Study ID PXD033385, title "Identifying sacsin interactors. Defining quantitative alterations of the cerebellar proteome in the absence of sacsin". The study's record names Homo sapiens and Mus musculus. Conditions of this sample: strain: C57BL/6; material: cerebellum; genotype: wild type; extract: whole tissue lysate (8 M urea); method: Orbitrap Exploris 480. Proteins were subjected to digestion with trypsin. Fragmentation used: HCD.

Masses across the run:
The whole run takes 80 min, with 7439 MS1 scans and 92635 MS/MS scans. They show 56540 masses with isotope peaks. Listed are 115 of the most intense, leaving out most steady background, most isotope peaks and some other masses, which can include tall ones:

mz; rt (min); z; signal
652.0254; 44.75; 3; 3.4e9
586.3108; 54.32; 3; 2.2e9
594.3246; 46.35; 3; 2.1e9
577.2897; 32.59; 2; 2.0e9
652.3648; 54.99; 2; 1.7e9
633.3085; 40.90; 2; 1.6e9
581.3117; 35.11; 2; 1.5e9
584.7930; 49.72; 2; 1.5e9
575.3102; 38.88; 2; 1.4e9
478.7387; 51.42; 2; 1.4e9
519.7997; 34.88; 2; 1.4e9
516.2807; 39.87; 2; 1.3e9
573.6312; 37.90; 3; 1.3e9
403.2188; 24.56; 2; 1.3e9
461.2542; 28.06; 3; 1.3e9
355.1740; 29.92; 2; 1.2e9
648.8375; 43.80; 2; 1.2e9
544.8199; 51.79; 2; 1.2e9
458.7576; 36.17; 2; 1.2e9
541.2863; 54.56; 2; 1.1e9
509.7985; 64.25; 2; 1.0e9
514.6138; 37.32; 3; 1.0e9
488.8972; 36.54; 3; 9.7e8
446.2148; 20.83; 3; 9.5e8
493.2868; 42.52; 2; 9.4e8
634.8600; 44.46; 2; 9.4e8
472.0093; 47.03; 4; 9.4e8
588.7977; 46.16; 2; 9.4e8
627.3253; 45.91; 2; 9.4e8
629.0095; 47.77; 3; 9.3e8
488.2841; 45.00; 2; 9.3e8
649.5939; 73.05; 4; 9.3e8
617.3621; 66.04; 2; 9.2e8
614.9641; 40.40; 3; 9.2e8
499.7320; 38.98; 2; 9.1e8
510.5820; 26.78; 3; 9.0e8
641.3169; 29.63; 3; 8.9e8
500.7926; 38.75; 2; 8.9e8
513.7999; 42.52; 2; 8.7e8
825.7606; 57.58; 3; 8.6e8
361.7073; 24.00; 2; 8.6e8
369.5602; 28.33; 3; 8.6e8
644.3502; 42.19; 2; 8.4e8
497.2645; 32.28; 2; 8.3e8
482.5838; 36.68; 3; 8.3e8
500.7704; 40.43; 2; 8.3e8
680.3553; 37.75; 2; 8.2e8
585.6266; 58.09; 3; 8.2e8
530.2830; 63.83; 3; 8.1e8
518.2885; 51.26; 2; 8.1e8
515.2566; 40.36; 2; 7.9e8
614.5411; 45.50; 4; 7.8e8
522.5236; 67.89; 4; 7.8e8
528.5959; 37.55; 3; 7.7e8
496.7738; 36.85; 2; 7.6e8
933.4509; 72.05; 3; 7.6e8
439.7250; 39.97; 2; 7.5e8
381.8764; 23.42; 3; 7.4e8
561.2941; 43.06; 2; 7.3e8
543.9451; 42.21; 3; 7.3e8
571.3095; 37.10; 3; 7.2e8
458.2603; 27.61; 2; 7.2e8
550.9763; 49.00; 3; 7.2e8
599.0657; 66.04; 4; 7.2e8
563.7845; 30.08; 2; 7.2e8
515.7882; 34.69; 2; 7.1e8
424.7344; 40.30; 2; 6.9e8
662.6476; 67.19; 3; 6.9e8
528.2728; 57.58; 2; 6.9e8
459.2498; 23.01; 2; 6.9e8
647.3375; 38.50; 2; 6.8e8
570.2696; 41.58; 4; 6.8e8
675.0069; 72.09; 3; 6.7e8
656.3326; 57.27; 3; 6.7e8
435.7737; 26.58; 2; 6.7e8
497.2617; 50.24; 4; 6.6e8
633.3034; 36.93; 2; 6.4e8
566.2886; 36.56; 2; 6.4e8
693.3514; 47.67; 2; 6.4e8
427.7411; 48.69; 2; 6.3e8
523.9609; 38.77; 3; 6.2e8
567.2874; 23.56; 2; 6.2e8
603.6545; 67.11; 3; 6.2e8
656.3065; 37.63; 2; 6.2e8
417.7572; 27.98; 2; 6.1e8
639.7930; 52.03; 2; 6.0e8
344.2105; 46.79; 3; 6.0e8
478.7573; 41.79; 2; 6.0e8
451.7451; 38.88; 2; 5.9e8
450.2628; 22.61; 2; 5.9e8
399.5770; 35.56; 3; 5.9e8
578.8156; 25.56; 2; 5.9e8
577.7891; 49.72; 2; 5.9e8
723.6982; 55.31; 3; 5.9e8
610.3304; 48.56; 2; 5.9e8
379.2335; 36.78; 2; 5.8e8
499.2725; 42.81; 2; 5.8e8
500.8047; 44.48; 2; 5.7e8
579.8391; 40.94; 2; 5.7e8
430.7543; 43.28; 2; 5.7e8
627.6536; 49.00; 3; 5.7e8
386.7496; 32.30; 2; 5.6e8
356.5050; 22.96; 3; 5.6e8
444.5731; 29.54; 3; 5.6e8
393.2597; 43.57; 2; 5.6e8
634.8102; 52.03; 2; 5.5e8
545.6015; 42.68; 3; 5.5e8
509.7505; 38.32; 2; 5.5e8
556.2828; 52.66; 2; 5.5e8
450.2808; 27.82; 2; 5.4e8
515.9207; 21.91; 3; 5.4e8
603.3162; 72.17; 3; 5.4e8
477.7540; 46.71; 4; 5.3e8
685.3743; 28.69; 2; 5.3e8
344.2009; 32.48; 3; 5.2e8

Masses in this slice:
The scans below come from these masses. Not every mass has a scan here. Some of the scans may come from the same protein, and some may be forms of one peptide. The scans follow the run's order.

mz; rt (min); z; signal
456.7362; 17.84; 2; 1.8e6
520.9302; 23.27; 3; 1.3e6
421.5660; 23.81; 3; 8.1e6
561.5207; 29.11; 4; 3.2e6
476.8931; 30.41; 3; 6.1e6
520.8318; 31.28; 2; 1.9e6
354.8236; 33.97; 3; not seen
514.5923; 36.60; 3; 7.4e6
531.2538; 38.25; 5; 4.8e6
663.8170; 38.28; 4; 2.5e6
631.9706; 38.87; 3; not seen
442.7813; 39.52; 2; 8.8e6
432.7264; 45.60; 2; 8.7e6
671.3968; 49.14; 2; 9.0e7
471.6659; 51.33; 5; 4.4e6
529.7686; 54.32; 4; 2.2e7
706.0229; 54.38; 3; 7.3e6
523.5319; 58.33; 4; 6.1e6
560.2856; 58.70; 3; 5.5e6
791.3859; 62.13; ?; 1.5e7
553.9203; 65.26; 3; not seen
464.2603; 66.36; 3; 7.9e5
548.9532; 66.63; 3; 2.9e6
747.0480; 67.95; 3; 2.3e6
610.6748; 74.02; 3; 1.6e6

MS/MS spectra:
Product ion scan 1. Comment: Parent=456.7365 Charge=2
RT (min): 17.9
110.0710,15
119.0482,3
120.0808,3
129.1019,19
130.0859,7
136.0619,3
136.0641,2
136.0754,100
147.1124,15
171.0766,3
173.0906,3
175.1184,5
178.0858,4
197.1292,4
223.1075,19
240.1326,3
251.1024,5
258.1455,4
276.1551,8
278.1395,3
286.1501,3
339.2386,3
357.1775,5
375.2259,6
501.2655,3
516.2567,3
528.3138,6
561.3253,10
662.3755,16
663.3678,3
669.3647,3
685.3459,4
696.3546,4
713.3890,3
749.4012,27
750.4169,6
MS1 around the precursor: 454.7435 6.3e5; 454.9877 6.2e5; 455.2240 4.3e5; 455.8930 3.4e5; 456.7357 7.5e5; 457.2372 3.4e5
Putative peptide: YSTSVVEK, probability 99%
Explained peaks:
136.0754 immonium Y
749.4012 y7
129.1019 y1-H2O
223.1075 a2
662.3755 y6
147.1124 y1
561.3253 y5
276.1551 y2
130.0859 y1-NH3
375.2259 y3
251.1024 b2
258.1455 y2-H2O

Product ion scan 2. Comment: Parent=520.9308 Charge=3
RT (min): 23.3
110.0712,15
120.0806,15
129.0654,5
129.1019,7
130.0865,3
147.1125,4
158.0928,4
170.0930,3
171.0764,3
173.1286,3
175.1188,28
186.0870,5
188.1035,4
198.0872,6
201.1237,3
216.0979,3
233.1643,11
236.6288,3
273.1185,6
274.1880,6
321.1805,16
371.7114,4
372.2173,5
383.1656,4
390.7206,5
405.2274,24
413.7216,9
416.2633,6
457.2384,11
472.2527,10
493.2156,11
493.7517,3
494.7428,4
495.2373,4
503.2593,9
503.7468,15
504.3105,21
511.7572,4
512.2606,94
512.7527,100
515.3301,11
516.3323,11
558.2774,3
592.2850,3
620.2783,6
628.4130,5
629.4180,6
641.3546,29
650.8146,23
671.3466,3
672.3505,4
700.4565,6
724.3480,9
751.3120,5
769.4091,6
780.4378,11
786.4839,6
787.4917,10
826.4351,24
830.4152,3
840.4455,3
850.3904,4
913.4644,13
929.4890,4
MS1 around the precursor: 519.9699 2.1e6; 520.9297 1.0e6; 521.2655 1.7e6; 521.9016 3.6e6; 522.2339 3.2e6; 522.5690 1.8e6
Putative peptide: LFGQETPEQREAR, probability 99%
Explained peaks:
641.3546 y5-H2O
175.1188 y1
650.8146 y11 2+
321.1805 y5-H2O 2+
120.0806 immonium F
233.1643 a2
724.3480 y12 2+
188.1035 y3 2+
158.0928 y1-NH3
493.7517 y8 2+
558.2774 y9 2+

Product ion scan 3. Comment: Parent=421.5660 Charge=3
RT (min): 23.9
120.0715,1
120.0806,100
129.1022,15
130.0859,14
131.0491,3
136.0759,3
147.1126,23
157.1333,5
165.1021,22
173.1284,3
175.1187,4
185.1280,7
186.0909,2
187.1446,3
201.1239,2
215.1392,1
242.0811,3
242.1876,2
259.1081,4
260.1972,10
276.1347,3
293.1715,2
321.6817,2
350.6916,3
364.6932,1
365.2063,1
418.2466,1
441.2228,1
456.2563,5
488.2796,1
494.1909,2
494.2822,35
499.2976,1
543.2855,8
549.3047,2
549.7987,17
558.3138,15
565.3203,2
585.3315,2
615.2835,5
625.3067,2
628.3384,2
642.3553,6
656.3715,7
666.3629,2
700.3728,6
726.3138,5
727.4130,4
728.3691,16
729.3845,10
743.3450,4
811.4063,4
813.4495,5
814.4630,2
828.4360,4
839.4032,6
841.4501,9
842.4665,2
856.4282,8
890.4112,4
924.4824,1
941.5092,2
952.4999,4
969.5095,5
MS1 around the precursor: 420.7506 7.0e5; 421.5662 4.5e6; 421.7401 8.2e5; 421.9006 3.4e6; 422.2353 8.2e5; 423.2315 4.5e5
Putative peptide: FQGGREASGILK, probability 90%
Explained peaks:
120.0806 immonium F
494.2822 y10 2+
147.1126 y1
558.3138 y11 2+
129.1022 y1-H2O
130.0859 y1-NH3
260.1972 y2
259.1081 b2-NH3
890.4112 b9
276.1347 b2
187.1446 y3 2+
549.3047 y11-H2O 2+
242.1876 y2-H2O

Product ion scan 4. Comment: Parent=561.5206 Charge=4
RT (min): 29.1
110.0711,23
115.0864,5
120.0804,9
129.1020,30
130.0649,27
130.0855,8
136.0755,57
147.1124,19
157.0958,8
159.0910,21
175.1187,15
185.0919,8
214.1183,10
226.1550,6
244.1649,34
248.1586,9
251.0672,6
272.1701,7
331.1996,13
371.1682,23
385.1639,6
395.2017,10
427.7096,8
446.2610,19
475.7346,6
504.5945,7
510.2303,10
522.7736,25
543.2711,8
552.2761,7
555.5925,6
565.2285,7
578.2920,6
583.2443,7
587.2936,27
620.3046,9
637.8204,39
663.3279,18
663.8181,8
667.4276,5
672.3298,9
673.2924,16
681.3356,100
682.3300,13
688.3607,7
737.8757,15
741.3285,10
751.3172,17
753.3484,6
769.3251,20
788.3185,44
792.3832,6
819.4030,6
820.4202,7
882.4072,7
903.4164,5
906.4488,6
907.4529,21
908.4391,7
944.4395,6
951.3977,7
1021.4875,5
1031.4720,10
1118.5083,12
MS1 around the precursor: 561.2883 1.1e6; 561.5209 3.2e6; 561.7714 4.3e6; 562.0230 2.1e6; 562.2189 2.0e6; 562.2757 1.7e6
Putative peptide: SPSHSSWLSTEGGRDSIQSPK, probability 99%
Explained peaks:
681.3356 y13 2+
637.8204 y12 2+
244.1649 y2
129.1020 y1-H2O
587.2936 y11 2+
522.7736 y10 2+
110.0711 immonium H
159.0910 immonium W
769.3251 b7
147.1124 y1
751.3172 b7-H2O
737.8757 y14 2+
331.1996 y3
741.3285 a7
672.3298 y13-H2O 2+
157.0958 a2
130.0855 y1-NH3
185.0919 b2
882.4072 b8
583.2443 b6
565.2285 b6-H2O
385.1639 b7 2+
578.2920 y11-H2O 2+
226.1550 y2-H2O
1021.4875 y19-NH3 2+

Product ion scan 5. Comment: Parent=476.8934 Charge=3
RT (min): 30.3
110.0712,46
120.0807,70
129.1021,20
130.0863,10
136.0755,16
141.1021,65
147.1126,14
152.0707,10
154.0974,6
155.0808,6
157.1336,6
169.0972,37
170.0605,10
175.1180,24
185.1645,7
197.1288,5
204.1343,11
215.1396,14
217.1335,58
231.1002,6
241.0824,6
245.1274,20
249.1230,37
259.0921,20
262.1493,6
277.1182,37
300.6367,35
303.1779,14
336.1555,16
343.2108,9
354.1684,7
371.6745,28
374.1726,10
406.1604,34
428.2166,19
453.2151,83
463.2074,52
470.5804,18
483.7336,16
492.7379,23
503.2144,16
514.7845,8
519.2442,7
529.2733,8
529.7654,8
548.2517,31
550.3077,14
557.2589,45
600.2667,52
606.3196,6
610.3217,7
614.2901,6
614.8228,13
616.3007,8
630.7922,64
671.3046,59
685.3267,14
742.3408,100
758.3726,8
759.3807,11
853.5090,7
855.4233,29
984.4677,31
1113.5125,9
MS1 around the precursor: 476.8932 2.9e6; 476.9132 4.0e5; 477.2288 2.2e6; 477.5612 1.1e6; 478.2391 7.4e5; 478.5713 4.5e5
Putative peptide: APFEEIAAHC(+57.02)GAR, probability 99%
Explained peaks:
742.3408 y7
453.2151 y12 3+
120.0807 immonium F
141.1021 a2
630.7922 y11 2+
671.3046 y6
217.1335 PF-CO internal
463.2074 y4
600.2667 y5
110.0712 immonium H
557.2589 y10 2+
277.1182 FE internal
169.0972 b2
249.1230 FE-CO internal
300.6367 y5 2+
406.1604 FEE internal
984.4677 y9
548.2517 y10-H2O 2+
855.4233 y8
371.6745 y7 2+
175.1180 y1
492.7379 y9 2+
245.1274 PF internal
259.0921 EE internal
428.2166 y8 2+
503.2144 PFEE internal
336.1555 y6 2+
483.7336 b9 2+
303.1779 y3
374.1726 PFE internal
1113.5125 y10
616.3007 PFEEI internal
758.3726 b7
519.2442 FEEI internal
241.0824 EE-H2O internal

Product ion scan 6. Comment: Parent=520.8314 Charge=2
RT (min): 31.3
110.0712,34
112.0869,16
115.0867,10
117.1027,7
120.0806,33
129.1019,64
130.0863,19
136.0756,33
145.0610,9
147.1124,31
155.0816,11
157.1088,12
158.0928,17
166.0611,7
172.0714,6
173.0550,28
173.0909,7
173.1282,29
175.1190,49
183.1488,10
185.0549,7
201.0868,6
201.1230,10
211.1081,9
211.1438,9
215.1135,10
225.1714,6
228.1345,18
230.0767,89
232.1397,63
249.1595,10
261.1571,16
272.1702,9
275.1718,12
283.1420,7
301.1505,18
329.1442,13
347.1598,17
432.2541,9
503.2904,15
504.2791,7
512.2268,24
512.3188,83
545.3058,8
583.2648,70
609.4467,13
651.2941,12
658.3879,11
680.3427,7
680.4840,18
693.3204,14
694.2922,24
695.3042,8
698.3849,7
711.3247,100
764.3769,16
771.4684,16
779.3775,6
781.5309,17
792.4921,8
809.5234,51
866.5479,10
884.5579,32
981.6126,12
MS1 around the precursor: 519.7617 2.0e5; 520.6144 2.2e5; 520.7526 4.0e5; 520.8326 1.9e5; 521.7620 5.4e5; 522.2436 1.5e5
Putative peptide: RIILLAEGR, probability 99%
Explained peaks:
512.3188 prec-NH3 2+
232.1397 y2
809.5234 b7
175.1190 y1
884.5579 y8
680.4840 b6
781.5309 a7
158.0928 y1-NH3
112.0869 immonium R-NH3
771.4684 y7
609.4467 b5
157.1088 y1-H2O
658.3879 y6
866.5479 b8
215.1135 y2-NH3
792.4921 b7-NH3
545.3058 y5

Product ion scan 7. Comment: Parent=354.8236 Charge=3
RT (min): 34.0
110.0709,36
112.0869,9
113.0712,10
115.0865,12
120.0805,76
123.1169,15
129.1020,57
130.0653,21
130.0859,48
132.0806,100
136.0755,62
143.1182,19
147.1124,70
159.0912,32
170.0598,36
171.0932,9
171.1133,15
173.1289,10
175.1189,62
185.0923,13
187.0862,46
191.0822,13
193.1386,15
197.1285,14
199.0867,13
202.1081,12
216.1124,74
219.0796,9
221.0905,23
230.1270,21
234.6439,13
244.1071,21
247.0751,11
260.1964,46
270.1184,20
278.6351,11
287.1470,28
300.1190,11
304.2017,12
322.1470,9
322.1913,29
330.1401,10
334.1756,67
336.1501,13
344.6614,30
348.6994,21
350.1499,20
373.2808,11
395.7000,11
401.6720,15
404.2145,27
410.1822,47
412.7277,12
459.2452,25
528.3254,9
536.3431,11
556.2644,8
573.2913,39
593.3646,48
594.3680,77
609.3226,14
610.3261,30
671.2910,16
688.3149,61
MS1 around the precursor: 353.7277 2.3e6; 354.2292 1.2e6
Putative peptide: GWMDNHFR, probability 99%
Explained peaks:
120.0805 immonium F
216.1124 a2
175.1189 y1
688.3149 y5
410.1822 y6 2+
573.2913 y4
110.0709 immonium H
159.0912 immonium W
344.6614 y5 2+
322.1913 y2
287.1470 y4 2+
459.2452 y3
244.1071 b2
230.1270 y3 2+
671.2910 y5-NH3
401.6720 y6-NH3 2+
336.1501 y5-NH3 2+
278.6351 y4-NH3 2+
112.0869 immonium R-NH3
556.2644 y4-NH3

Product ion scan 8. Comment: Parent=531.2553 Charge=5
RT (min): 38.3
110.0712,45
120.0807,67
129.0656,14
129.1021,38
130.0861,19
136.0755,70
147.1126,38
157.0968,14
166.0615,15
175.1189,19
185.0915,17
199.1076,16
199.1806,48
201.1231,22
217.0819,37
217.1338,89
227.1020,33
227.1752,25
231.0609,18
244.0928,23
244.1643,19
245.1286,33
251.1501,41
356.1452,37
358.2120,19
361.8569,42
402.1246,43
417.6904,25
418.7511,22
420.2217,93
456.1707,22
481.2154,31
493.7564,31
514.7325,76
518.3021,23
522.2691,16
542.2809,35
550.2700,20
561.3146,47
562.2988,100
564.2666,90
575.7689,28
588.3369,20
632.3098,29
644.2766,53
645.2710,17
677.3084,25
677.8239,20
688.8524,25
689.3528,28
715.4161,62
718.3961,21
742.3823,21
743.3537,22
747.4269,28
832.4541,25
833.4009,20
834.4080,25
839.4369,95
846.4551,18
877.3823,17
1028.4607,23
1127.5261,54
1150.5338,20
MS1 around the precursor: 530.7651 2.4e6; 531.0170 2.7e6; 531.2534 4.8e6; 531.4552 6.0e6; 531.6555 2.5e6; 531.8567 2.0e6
Putative peptide: IHYNSHFEVPEESPFPSHAQATK, probability 90%
Explained peaks:
839.4369 y8
420.2217 y8 2+
564.2666 b9 2+
514.7325 b8 2+
136.0755 immonium Y
120.0807 immonium F
1127.5261 b9
110.0712 immonium H
361.8569 y10 3+
251.1501 b2
129.1021 y1-H2O
147.1126 y1
356.1452 PEE internal
542.2809 y10 2+
493.7564 y9 2+
677.3084 b11 2+
1028.4607 b8
742.3823 y7
130.0861 y1-NH3

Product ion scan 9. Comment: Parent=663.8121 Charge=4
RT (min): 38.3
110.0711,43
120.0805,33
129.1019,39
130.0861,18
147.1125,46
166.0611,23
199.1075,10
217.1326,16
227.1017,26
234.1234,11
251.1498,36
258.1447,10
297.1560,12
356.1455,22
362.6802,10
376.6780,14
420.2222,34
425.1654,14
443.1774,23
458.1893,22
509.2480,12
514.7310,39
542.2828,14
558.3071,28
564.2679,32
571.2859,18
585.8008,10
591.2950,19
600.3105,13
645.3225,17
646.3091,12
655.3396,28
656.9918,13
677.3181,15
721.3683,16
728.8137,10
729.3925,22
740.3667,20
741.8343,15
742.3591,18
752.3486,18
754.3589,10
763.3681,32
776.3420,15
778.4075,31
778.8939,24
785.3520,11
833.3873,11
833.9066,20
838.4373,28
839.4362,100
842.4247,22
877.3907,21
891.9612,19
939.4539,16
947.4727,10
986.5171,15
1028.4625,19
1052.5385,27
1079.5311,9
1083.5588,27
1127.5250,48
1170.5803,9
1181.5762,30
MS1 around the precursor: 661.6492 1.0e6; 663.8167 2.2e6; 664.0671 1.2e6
Same neutral mass as scan 8, in a different charge state and at about the same time. Recurring here: that scan's b8 2+, b9, b9 2+, b11 2+, y1, y8, y8 2+ and y10 2+.
Putative peptide: IHYNSHFEVPEESPFPSHAQATK, probability 90%
Explained peaks:
839.4362 y8
1127.5250 b9
147.1125 y1
110.0711 immonium H
514.7310 b8 2+
129.1019 y1-H2O
251.1498 b2
420.2222 y8 2+
120.0805 immonium F
564.2679 b9 2+
763.3681 y14 2+
1083.5588 y10
227.1017 PE internal
443.1774 PEES internal
356.1455 PEE internal
1028.4625 b8
130.0861 y1-NH3
752.3486 b6
776.3420 b13-H2O 2+
677.3181 b11 2+
986.5171 y9
741.8343 b12 2+
376.6780 b6 2+
542.2828 y10 2+
509.2480 y14 3+
785.3520 b13 2+
754.3589 y14-H2O 2+
199.1075 PE-CO internal
585.8008 y11 2+
1170.5803 y11

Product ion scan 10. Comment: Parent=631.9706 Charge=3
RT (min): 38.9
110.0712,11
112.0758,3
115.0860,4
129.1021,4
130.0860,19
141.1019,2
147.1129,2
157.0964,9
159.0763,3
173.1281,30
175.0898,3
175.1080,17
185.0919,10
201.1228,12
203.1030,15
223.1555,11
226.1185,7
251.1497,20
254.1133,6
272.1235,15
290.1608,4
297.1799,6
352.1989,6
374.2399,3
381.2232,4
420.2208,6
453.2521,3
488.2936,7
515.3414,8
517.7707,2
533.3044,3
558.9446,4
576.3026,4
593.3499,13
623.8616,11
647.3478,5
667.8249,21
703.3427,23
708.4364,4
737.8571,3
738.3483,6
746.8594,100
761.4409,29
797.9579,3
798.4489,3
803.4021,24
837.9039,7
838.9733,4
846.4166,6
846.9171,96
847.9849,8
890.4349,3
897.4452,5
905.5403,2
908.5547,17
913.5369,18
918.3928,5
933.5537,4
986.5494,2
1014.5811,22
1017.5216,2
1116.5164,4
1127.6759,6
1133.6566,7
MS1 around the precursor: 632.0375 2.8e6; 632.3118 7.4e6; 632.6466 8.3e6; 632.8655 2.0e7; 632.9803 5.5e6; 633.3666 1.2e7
Putative peptide: VCPPHMLPEDGANLSSAR, probability 85%
Explained peaks:
110.0712 immonium H
837.9039 y16-NH3 2+
846.4166 y16 2+
420.2208 y4
647.3478 y6
175.0898 a2
533.3044 y5
890.4349 y9

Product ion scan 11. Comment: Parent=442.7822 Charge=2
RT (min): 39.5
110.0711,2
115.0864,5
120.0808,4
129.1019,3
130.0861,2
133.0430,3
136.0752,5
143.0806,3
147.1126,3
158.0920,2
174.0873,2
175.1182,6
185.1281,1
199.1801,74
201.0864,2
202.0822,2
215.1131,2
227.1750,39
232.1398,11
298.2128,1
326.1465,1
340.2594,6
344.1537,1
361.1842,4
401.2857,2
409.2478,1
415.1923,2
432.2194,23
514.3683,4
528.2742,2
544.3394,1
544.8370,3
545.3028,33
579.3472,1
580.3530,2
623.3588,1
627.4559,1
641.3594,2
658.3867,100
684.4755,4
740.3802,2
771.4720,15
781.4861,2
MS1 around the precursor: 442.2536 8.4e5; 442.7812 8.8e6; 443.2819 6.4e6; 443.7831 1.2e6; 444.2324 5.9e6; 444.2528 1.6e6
Against scan 6, this peptide measures about 156.10 Da lighter. Shared peaks include scan 6's y1, y2, y5, y6 and y7.
Putative peptide: IILLAEGR, probability 99%
Explained peaks:
658.3867 y6
199.1801 a2
227.1750 b2
545.3028 y5
432.2194 y4
771.4720 y7
232.1398 y2
340.2594 b3
175.1182 y1
361.1842 y3
641.3594 y6-NH3
201.0864 AE internal
215.1131 y2-NH3
158.0920 y1-NH3
415.1923 y4-NH3
528.2742 y5-NH3
185.1281 LA internal
298.2128 LLA internal
344.1537 y3-NH3

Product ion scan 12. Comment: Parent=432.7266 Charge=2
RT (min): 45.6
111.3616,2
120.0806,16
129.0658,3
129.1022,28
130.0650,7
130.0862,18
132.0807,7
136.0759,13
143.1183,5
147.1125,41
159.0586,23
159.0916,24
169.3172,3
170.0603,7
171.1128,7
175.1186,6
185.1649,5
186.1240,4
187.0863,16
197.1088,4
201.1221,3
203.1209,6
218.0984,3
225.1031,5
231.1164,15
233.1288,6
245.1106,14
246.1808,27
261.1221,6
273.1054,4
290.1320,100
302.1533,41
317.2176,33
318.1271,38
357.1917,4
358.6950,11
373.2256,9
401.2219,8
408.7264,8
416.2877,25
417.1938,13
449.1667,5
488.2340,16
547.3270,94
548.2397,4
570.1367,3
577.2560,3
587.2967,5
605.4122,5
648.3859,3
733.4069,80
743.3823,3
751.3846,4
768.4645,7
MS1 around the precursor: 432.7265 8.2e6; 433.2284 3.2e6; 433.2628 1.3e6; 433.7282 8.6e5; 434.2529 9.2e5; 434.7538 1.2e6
Putative peptide: MWMVAVK, probability 99%
Explained peaks:
290.1320 a2
547.3270 y5
733.4069 y6
147.1125 y1
302.1533 MVA internal
318.1271 b2
317.2176 y3
129.1022 y1-H2O
246.1808 y2
416.2877 y4
159.0916 immonium W
130.0862 y1-NH3
488.2340 WMVA internal
231.1164 MV internal
417.1938 WMV internal
358.6950 y6-NH3 2+
401.2219 MVAV internal
171.1128 VA internal
203.1209 MV-CO internal
143.1183 VA-CO internal
449.1667 b3
548.2397 b4

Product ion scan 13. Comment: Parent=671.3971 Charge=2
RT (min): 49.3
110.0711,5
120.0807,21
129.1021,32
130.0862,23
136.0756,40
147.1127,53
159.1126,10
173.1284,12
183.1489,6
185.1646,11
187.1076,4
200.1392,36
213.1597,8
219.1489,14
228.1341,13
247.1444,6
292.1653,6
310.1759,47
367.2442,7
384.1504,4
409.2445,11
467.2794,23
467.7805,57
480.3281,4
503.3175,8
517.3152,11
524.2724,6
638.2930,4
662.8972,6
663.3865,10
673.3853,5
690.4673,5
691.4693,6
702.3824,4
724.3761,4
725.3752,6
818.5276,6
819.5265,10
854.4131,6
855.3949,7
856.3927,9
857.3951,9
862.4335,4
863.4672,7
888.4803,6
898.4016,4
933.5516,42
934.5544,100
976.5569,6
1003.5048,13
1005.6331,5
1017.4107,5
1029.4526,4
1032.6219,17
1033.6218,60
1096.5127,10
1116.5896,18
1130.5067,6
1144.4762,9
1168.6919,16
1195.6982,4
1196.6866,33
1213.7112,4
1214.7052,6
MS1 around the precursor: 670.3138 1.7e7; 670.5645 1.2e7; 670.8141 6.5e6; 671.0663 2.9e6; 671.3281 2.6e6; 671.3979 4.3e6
Putative peptide: unknown

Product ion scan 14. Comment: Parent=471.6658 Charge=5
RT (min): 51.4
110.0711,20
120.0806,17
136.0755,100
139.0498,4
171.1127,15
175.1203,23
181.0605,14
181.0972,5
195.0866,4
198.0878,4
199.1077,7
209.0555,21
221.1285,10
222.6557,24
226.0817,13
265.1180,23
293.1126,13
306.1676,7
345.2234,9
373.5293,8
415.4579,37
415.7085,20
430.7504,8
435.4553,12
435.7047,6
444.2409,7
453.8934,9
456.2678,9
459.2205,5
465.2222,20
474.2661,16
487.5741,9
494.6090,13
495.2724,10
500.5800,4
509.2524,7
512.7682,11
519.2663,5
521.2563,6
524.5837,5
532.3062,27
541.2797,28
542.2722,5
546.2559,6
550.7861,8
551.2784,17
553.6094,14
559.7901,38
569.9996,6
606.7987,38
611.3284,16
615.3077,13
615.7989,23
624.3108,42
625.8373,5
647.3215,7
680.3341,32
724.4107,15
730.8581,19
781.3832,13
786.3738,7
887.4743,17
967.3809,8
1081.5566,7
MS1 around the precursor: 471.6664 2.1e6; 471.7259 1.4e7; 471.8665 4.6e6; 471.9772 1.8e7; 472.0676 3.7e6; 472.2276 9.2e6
Putative peptide: RAYQQILDVLDENRRPVLR, probability 90%
Explained peaks:
136.0755 immonium Y
532.3062 y13 3+
175.1203 y1
494.6090 y12 3+
456.2678 y11 3+
647.3215 b5
569.9996 y14 3+
519.2663 b4

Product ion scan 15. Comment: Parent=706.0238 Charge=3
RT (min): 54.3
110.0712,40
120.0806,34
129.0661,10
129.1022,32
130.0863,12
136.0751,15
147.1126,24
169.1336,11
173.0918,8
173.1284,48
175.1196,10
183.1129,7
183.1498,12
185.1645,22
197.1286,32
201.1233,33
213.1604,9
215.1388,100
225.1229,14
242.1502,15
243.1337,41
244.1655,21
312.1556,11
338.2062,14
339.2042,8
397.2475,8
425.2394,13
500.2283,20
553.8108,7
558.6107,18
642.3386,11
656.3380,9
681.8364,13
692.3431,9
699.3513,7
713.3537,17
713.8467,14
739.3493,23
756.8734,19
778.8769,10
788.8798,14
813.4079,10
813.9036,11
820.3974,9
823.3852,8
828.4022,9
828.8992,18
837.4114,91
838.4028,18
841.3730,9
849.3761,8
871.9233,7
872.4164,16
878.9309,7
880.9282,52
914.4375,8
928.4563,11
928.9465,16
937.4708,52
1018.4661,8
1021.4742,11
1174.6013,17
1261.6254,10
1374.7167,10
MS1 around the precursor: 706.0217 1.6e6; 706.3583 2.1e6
Putative peptide: EILSPVDIIDRNNHHNMV, probability 90%
Explained peaks:
215.1388 a2
837.4114 y14 2+
937.4708 y16 2+
880.9282 y15 2+
173.1284 LS-CO internal
243.1337 b2
110.0712 immonium H
201.1233 LS internal
197.1286 PV internal
739.3493 y12 2+
500.2283 y4
828.8992 y14-NH3 2+
872.4164 y15-NH3 2+
338.2062 b3-H2O
788.8798 y13 2+
225.1229 b2-H2O
681.8364 y11 2+
425.2394 b4-H2O
169.1336 PV-CO internal
1021.4742 y8
312.1556 PVD internal
928.4563 y16-H2O 2+
828.4022 y14-H2O 2+
397.2475 LSPV internal
871.9233 y15-H2O 2+
183.1129 LS-H2O internal

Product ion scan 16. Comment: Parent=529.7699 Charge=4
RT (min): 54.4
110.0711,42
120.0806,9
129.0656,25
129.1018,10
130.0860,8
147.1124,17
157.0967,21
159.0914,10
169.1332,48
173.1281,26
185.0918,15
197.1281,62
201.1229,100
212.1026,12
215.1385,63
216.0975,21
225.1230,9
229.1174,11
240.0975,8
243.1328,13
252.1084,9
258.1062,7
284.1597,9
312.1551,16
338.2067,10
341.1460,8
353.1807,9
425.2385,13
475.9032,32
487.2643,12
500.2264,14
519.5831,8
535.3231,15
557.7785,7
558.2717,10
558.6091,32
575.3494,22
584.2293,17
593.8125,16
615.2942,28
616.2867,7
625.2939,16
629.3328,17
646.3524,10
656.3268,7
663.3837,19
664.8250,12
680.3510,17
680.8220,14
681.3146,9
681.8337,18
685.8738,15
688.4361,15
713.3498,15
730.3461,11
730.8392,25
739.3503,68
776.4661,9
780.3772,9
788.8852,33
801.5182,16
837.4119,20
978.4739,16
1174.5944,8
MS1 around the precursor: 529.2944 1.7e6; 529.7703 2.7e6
Same neutral mass as scan 15, at another charge and at about the same time. The peaks in common include that scan's b2, y4, y11 2+, y12 2+, y13 2+ and y14 2+.
Putative peptide: EILSPVDIIDRNNHHNMV, probability 90%
Explained peaks:
739.3503 y12 2+
215.1385 a2
110.0711 immonium H
788.8852 y13 2+
558.6091 y14 3+
730.8392 y12-NH3 2+
837.4119 y14 2+
681.8337 y11 2+
312.1551 PVD internal
625.2939 y10 2+
500.2264 y4
243.1328 b2
425.2385 b4-H2O
730.3461 y12-H2O 2+
338.2067 b3-H2O
225.1230 b2-H2O
780.3772 y13-NH3 2+
284.1597 SPV internal
616.2867 y10-H2O 2+

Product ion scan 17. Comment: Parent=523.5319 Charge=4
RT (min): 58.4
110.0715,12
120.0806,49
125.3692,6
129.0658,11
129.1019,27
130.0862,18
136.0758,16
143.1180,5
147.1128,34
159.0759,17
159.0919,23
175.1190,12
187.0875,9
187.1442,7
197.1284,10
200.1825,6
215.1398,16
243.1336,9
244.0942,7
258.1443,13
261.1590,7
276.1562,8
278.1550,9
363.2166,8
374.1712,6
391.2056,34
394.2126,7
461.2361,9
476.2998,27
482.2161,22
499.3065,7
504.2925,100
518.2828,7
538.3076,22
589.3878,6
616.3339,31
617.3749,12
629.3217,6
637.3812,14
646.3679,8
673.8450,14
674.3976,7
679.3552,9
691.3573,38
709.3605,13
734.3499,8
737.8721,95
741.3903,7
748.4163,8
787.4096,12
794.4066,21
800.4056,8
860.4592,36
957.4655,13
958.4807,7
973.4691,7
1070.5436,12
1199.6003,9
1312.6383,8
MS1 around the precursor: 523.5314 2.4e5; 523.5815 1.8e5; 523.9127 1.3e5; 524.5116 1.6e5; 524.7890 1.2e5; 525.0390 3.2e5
Putative peptide: RYAIIGADLRDLSELEEK, probability 99%
Explained peaks:
504.2925 b4
737.8721 y13 2+
860.4592 b8
391.2056 b3
147.1128 y1
616.3339 y10 2+
476.2998 a4
129.1019 y1-H2O
794.4066 y14 2+
130.0862 y1-NH3
215.1398 EL-CO internal
136.0758 immonium Y
673.8450 y11 2+
258.1443 y2-H2O
709.3605 y12 2+
617.3749 b5
787.4096 b14 2+
129.0658 GA internal
243.1336 EL internal
734.3499 y6
276.1562 y2
363.2166 a3
674.3976 b6
518.2828 y4
244.0942 GAD internal
629.3217 y5-H2O

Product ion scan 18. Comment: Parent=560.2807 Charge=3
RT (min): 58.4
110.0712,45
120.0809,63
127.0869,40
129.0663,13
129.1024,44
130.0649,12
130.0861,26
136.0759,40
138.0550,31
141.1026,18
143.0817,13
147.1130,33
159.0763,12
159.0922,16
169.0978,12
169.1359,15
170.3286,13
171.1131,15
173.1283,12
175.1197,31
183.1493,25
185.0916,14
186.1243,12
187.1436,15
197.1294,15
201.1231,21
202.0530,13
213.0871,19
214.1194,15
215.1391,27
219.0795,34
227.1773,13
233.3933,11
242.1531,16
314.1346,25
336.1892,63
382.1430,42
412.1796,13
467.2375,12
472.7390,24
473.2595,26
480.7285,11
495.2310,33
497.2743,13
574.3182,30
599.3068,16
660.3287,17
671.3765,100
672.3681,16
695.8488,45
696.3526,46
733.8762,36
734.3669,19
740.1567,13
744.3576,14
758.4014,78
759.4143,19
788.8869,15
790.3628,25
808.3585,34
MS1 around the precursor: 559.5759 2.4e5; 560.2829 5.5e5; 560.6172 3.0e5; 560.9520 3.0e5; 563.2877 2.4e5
Putative peptide: AM(+15.99)YLPDTLSPADQLK, probability 99%
Explained peaks:
671.3765 y6
758.4014 y7
336.1892 y6 2+
129.1024 y1-H2O
382.1430 b3
136.0759 immonium Y
219.0795 b2
808.3585 b7
147.1130 y1
495.2310 b4
574.3182 y5
130.0861 y1-NH3
314.1346 PDT internal
744.3576 b7-CH4SO
412.1796 PADQ internal

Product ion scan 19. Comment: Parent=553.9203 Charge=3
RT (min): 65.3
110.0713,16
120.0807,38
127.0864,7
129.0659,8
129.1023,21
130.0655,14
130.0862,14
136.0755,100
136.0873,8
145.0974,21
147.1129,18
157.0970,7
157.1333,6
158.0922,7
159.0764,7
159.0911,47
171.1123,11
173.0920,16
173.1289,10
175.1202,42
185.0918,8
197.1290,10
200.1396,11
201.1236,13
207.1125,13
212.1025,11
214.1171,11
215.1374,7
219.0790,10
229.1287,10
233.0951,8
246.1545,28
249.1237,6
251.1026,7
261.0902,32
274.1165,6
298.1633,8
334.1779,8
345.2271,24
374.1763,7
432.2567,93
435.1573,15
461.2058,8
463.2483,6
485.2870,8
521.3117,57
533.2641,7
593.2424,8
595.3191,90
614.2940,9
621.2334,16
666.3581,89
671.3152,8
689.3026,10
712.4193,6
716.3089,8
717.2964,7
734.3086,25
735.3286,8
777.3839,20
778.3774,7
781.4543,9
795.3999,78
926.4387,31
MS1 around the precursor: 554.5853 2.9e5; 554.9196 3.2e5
Putative peptide: WSSMEIMEAYSVAR, probability 90%
Explained peaks:
136.0755 immonium Y
432.2567 y4
595.3191 y5
666.3581 y6
795.3999 y7
159.0911 immonium W
175.1202 y1
261.0902 ME internal
926.4387 y8
246.1545 y2
734.3086 b6
345.2271 y3
777.3839 y7-H2O
621.2334 b5
435.1573 SSME internal
171.1123 VA internal
219.0790 SM internal
229.1287 y2-NH3
233.0951 ME-CO internal
716.3089 b6-H2O
593.2424 a5
461.2058 SMEI internal
298.1633 y5 2+
158.0922 y1-NH3
251.1026 YS internal
374.1763 MEI internal
778.3774 y7-NH3
274.1165 b2

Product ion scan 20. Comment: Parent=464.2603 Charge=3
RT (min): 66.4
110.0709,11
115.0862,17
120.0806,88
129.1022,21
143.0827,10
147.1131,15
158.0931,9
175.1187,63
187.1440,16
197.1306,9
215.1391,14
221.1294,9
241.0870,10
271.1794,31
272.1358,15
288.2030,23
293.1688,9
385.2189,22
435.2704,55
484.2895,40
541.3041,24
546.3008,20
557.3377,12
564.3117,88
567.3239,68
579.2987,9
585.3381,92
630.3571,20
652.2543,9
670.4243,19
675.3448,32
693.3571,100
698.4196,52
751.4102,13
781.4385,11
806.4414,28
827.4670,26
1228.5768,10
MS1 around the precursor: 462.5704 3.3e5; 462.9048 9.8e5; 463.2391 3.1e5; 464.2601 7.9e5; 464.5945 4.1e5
Putative peptide: DRLVTLEEFLR, probability 99%
Explained peaks:
693.3571 y5
585.3381 b5
564.3117 y4
120.0806 immonium F
567.3239 b5-H2O
175.1187 y1
435.2704 y3
698.4196 b6
484.2895 b4
675.3448 y5-H2O
271.1794 y2-NH3
806.4414 y6
827.4670 b7
288.2030 y2
385.2189 b3
546.3008 y4-H2O
670.4243 a6
187.1440 TL-CO internal
272.1358 b2
215.1391 TL internal
557.3377 a5
293.1688 b5 2+
197.1306 TL-H2O internal
158.0931 y1-NH3

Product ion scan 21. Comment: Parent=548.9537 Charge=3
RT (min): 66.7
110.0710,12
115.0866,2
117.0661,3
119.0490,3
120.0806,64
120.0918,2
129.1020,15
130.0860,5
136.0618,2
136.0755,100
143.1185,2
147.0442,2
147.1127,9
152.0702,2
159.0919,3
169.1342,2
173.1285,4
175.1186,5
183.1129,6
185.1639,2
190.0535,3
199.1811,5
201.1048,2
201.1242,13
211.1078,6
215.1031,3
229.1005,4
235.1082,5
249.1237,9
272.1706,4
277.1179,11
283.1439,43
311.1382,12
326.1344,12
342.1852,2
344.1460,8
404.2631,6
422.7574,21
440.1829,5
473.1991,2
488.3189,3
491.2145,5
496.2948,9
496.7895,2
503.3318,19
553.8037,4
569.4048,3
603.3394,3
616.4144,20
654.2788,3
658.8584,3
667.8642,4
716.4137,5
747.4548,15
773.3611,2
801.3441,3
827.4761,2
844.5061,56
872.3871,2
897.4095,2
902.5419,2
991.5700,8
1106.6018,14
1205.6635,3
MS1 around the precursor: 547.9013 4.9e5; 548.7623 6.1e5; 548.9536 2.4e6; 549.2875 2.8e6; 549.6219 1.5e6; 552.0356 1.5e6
Putative peptide: YFEVDFPMIVTRK, probability 99%
Explained peaks:
136.0755 immonium Y
120.0806 immonium F
844.5061 y7
283.1439 a2
422.7574 y7 2+
616.4144 y5
503.3318 y4
129.1020 y1-H2O
747.4548 y6
1106.6018 y9
201.1242 VT internal
311.1382 b2
326.1344 EVD-H2O internal
277.1179 FE internal
147.1127 y1
249.1237 FE-CO internal
496.2948 y8 2+
344.1460 EVD internal
991.5700 y8
183.1129 VT-H2O internal
404.2631 y3
130.0860 y1-NH3
491.2145 FEVD internal
440.1829 b3
667.8642 y11 2+
229.1005 PM internal
173.1285 VT-CO internal
553.8037 y9 2+
215.1031 VD internal
1205.6635 y10
603.3394 y10 2+
658.8584 y11-H2O 2+
801.3441 b6
654.2788 b5
827.4761 y7-NH3
201.1048 PM-CO internal
342.1852 PMI internal

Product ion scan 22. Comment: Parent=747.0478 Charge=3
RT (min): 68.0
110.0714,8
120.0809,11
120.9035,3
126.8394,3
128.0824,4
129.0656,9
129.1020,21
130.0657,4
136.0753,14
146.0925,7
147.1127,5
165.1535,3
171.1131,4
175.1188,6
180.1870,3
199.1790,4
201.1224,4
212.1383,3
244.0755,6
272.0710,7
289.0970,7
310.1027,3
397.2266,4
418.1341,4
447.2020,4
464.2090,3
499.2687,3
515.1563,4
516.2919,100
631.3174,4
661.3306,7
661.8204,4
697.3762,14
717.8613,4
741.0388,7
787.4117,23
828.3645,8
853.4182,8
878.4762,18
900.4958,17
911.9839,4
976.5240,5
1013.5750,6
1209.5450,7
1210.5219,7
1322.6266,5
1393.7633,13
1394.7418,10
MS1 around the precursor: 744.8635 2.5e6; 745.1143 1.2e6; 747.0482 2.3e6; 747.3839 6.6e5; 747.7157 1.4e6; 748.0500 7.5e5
Putative peptide: QC(+57.02)EGGSVKPPWLLGVDPPFR, probability 90%
Explained peaks:
516.2919 y4
787.4117 y7
900.4958 y8
697.3762 y12 2+
1393.7633 y12
120.0809 immonium F
828.3645 b8-H2O
853.4182 b16-H2O 2+
289.0970 b2
741.0388 prec-H2O 3+
661.3306 b12-H2O 2+
1209.5450 b11-NH3
272.0710 b2-NH3
175.1188 y1
1013.5750 y9
1322.6266 b12-NH3
515.1563 b5-NH3
631.3174 y5
717.8613 b13-H2O 2+
418.1341 b3
661.8204 b12-NH3 2+
171.1131 LG internal
499.2687 y4-NH3

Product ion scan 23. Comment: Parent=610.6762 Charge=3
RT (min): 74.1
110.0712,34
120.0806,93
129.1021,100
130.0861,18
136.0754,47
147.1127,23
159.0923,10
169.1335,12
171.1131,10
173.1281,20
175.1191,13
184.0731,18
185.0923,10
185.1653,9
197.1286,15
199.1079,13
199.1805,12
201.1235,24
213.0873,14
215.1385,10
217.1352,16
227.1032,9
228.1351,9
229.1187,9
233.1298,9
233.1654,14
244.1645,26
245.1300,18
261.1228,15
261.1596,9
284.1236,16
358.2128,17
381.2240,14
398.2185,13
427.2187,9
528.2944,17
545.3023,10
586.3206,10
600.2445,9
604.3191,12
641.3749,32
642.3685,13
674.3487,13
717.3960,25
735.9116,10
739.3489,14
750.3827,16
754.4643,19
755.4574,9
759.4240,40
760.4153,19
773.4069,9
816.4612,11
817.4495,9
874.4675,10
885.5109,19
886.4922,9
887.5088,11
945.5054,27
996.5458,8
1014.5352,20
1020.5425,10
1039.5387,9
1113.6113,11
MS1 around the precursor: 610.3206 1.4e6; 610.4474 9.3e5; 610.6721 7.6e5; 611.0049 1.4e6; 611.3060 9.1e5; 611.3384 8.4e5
Putative peptide: YPVPFLVEMLLFHPK, probability 90%
Explained peaks:
129.1021 y1-H2O
120.0806 immonium F
136.0754 immonium Y
110.0712 immonium H
641.3749 y5
945.5054 b8
244.1645 y2
717.3960 b6
201.1235 VE-CO internal
147.1127 y1
1014.5352 y8
754.4643 y6
885.5109 y7
245.1300 PF internal
130.0861 y1-NH3
358.2128 PFL internal
528.2944 y4
217.1352 PF-CO internal
197.1286 PV internal
261.1228 b2
381.2240 y3
233.1654 FL-CO internal
398.2185 LFH internal
169.1335 PV-CO internal
604.3191 b5
1113.6113 y9
816.4612 b7
735.9116 y12 2+
586.3206 PFLVE internal
233.1298 a2
229.1187 VE internal
261.1596 FL internal

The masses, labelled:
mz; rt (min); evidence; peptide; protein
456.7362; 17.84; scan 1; YSTSVVEK; Rab11fip5
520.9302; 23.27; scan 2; LFGQETPEQREAR; Snx4
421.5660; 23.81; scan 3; FQGGREASGILK; Lsm7
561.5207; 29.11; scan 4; SPSHSSWLSTEGGRDSIQSPK; Rab11fip5
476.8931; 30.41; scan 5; APFEEIAAHC(+57.02)GAR; Efr3b
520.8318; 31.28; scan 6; RIILLAEGR; Ahcy
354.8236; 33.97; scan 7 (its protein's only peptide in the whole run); GWMDNHFR; Apoc3 (rests on one peptide)
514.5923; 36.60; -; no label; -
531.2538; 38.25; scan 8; IHYNSHFEVPEESPFPSHAQATK; Dlgap4
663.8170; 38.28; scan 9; IHYNSHFEVPEESPFPSHAQATK; Dlgap4
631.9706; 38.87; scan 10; VCPPHMLPEDGANLSSAR; Mff
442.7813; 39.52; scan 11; IILLAEGR; Ahcy
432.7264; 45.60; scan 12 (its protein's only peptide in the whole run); MWMVAVK; Acbd5 (rests on one peptide)
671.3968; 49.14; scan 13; no label; -
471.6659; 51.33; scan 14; RAYQQILDVLDENRRPVLR; Mff
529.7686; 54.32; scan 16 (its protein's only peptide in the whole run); EILSPVDIIDRNNHHNMV; Plpp3 (rests on one peptide)
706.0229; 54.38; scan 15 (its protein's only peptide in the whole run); EILSPVDIIDRNNHHNMV; Plpp3 (rests on one peptide)
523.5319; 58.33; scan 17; RYAIIGADLRDLSELEEK; Lcmt1
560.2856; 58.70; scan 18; AM(+15.99)YLPDTLSPADQLK; Letm1
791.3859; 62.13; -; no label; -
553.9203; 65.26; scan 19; WSSMEIMEAYSVAR; -
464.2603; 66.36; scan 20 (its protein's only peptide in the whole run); DRLVTLEEFLR; Nucb2 (rests on one peptide)
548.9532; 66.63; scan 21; YFEVDFPMIVTRK; Lcmt1
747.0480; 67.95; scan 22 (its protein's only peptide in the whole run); QC(+57.02)EGGSVKPPWLLGVDPPFR; Bltp3a (rests on one peptide)
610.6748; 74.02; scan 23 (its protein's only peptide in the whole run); YPVPFLVEMLLFHPK; Sorcs2 (rests on one peptide)

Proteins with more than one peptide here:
- Scans 1 and 4: 2 peptides of Rab11 family-interacting protein 5 (Rab11fip5, Q8R361). These scans cover residues 55-62 and 278-298 of its 645 residues.
- Scans 6 and 11: 2 peptides of Adenosylhomocysteinase (Ahcy, P50247). These scans cover residues 335-343 of its 432 residues.
- Scans 10 and 14: 2 peptides of Mitochondrial fission factor (Mff, Q6PCP5). These scans cover residues 157-174 and 186-204 of its 291 residues.
- Scans 17 and 21: 2 peptides of Leucine carboxyl methyltransferase 1 (Lcmt1, A2RTH5). These scans cover residues 116-128 and 162-179 of its 332 residues.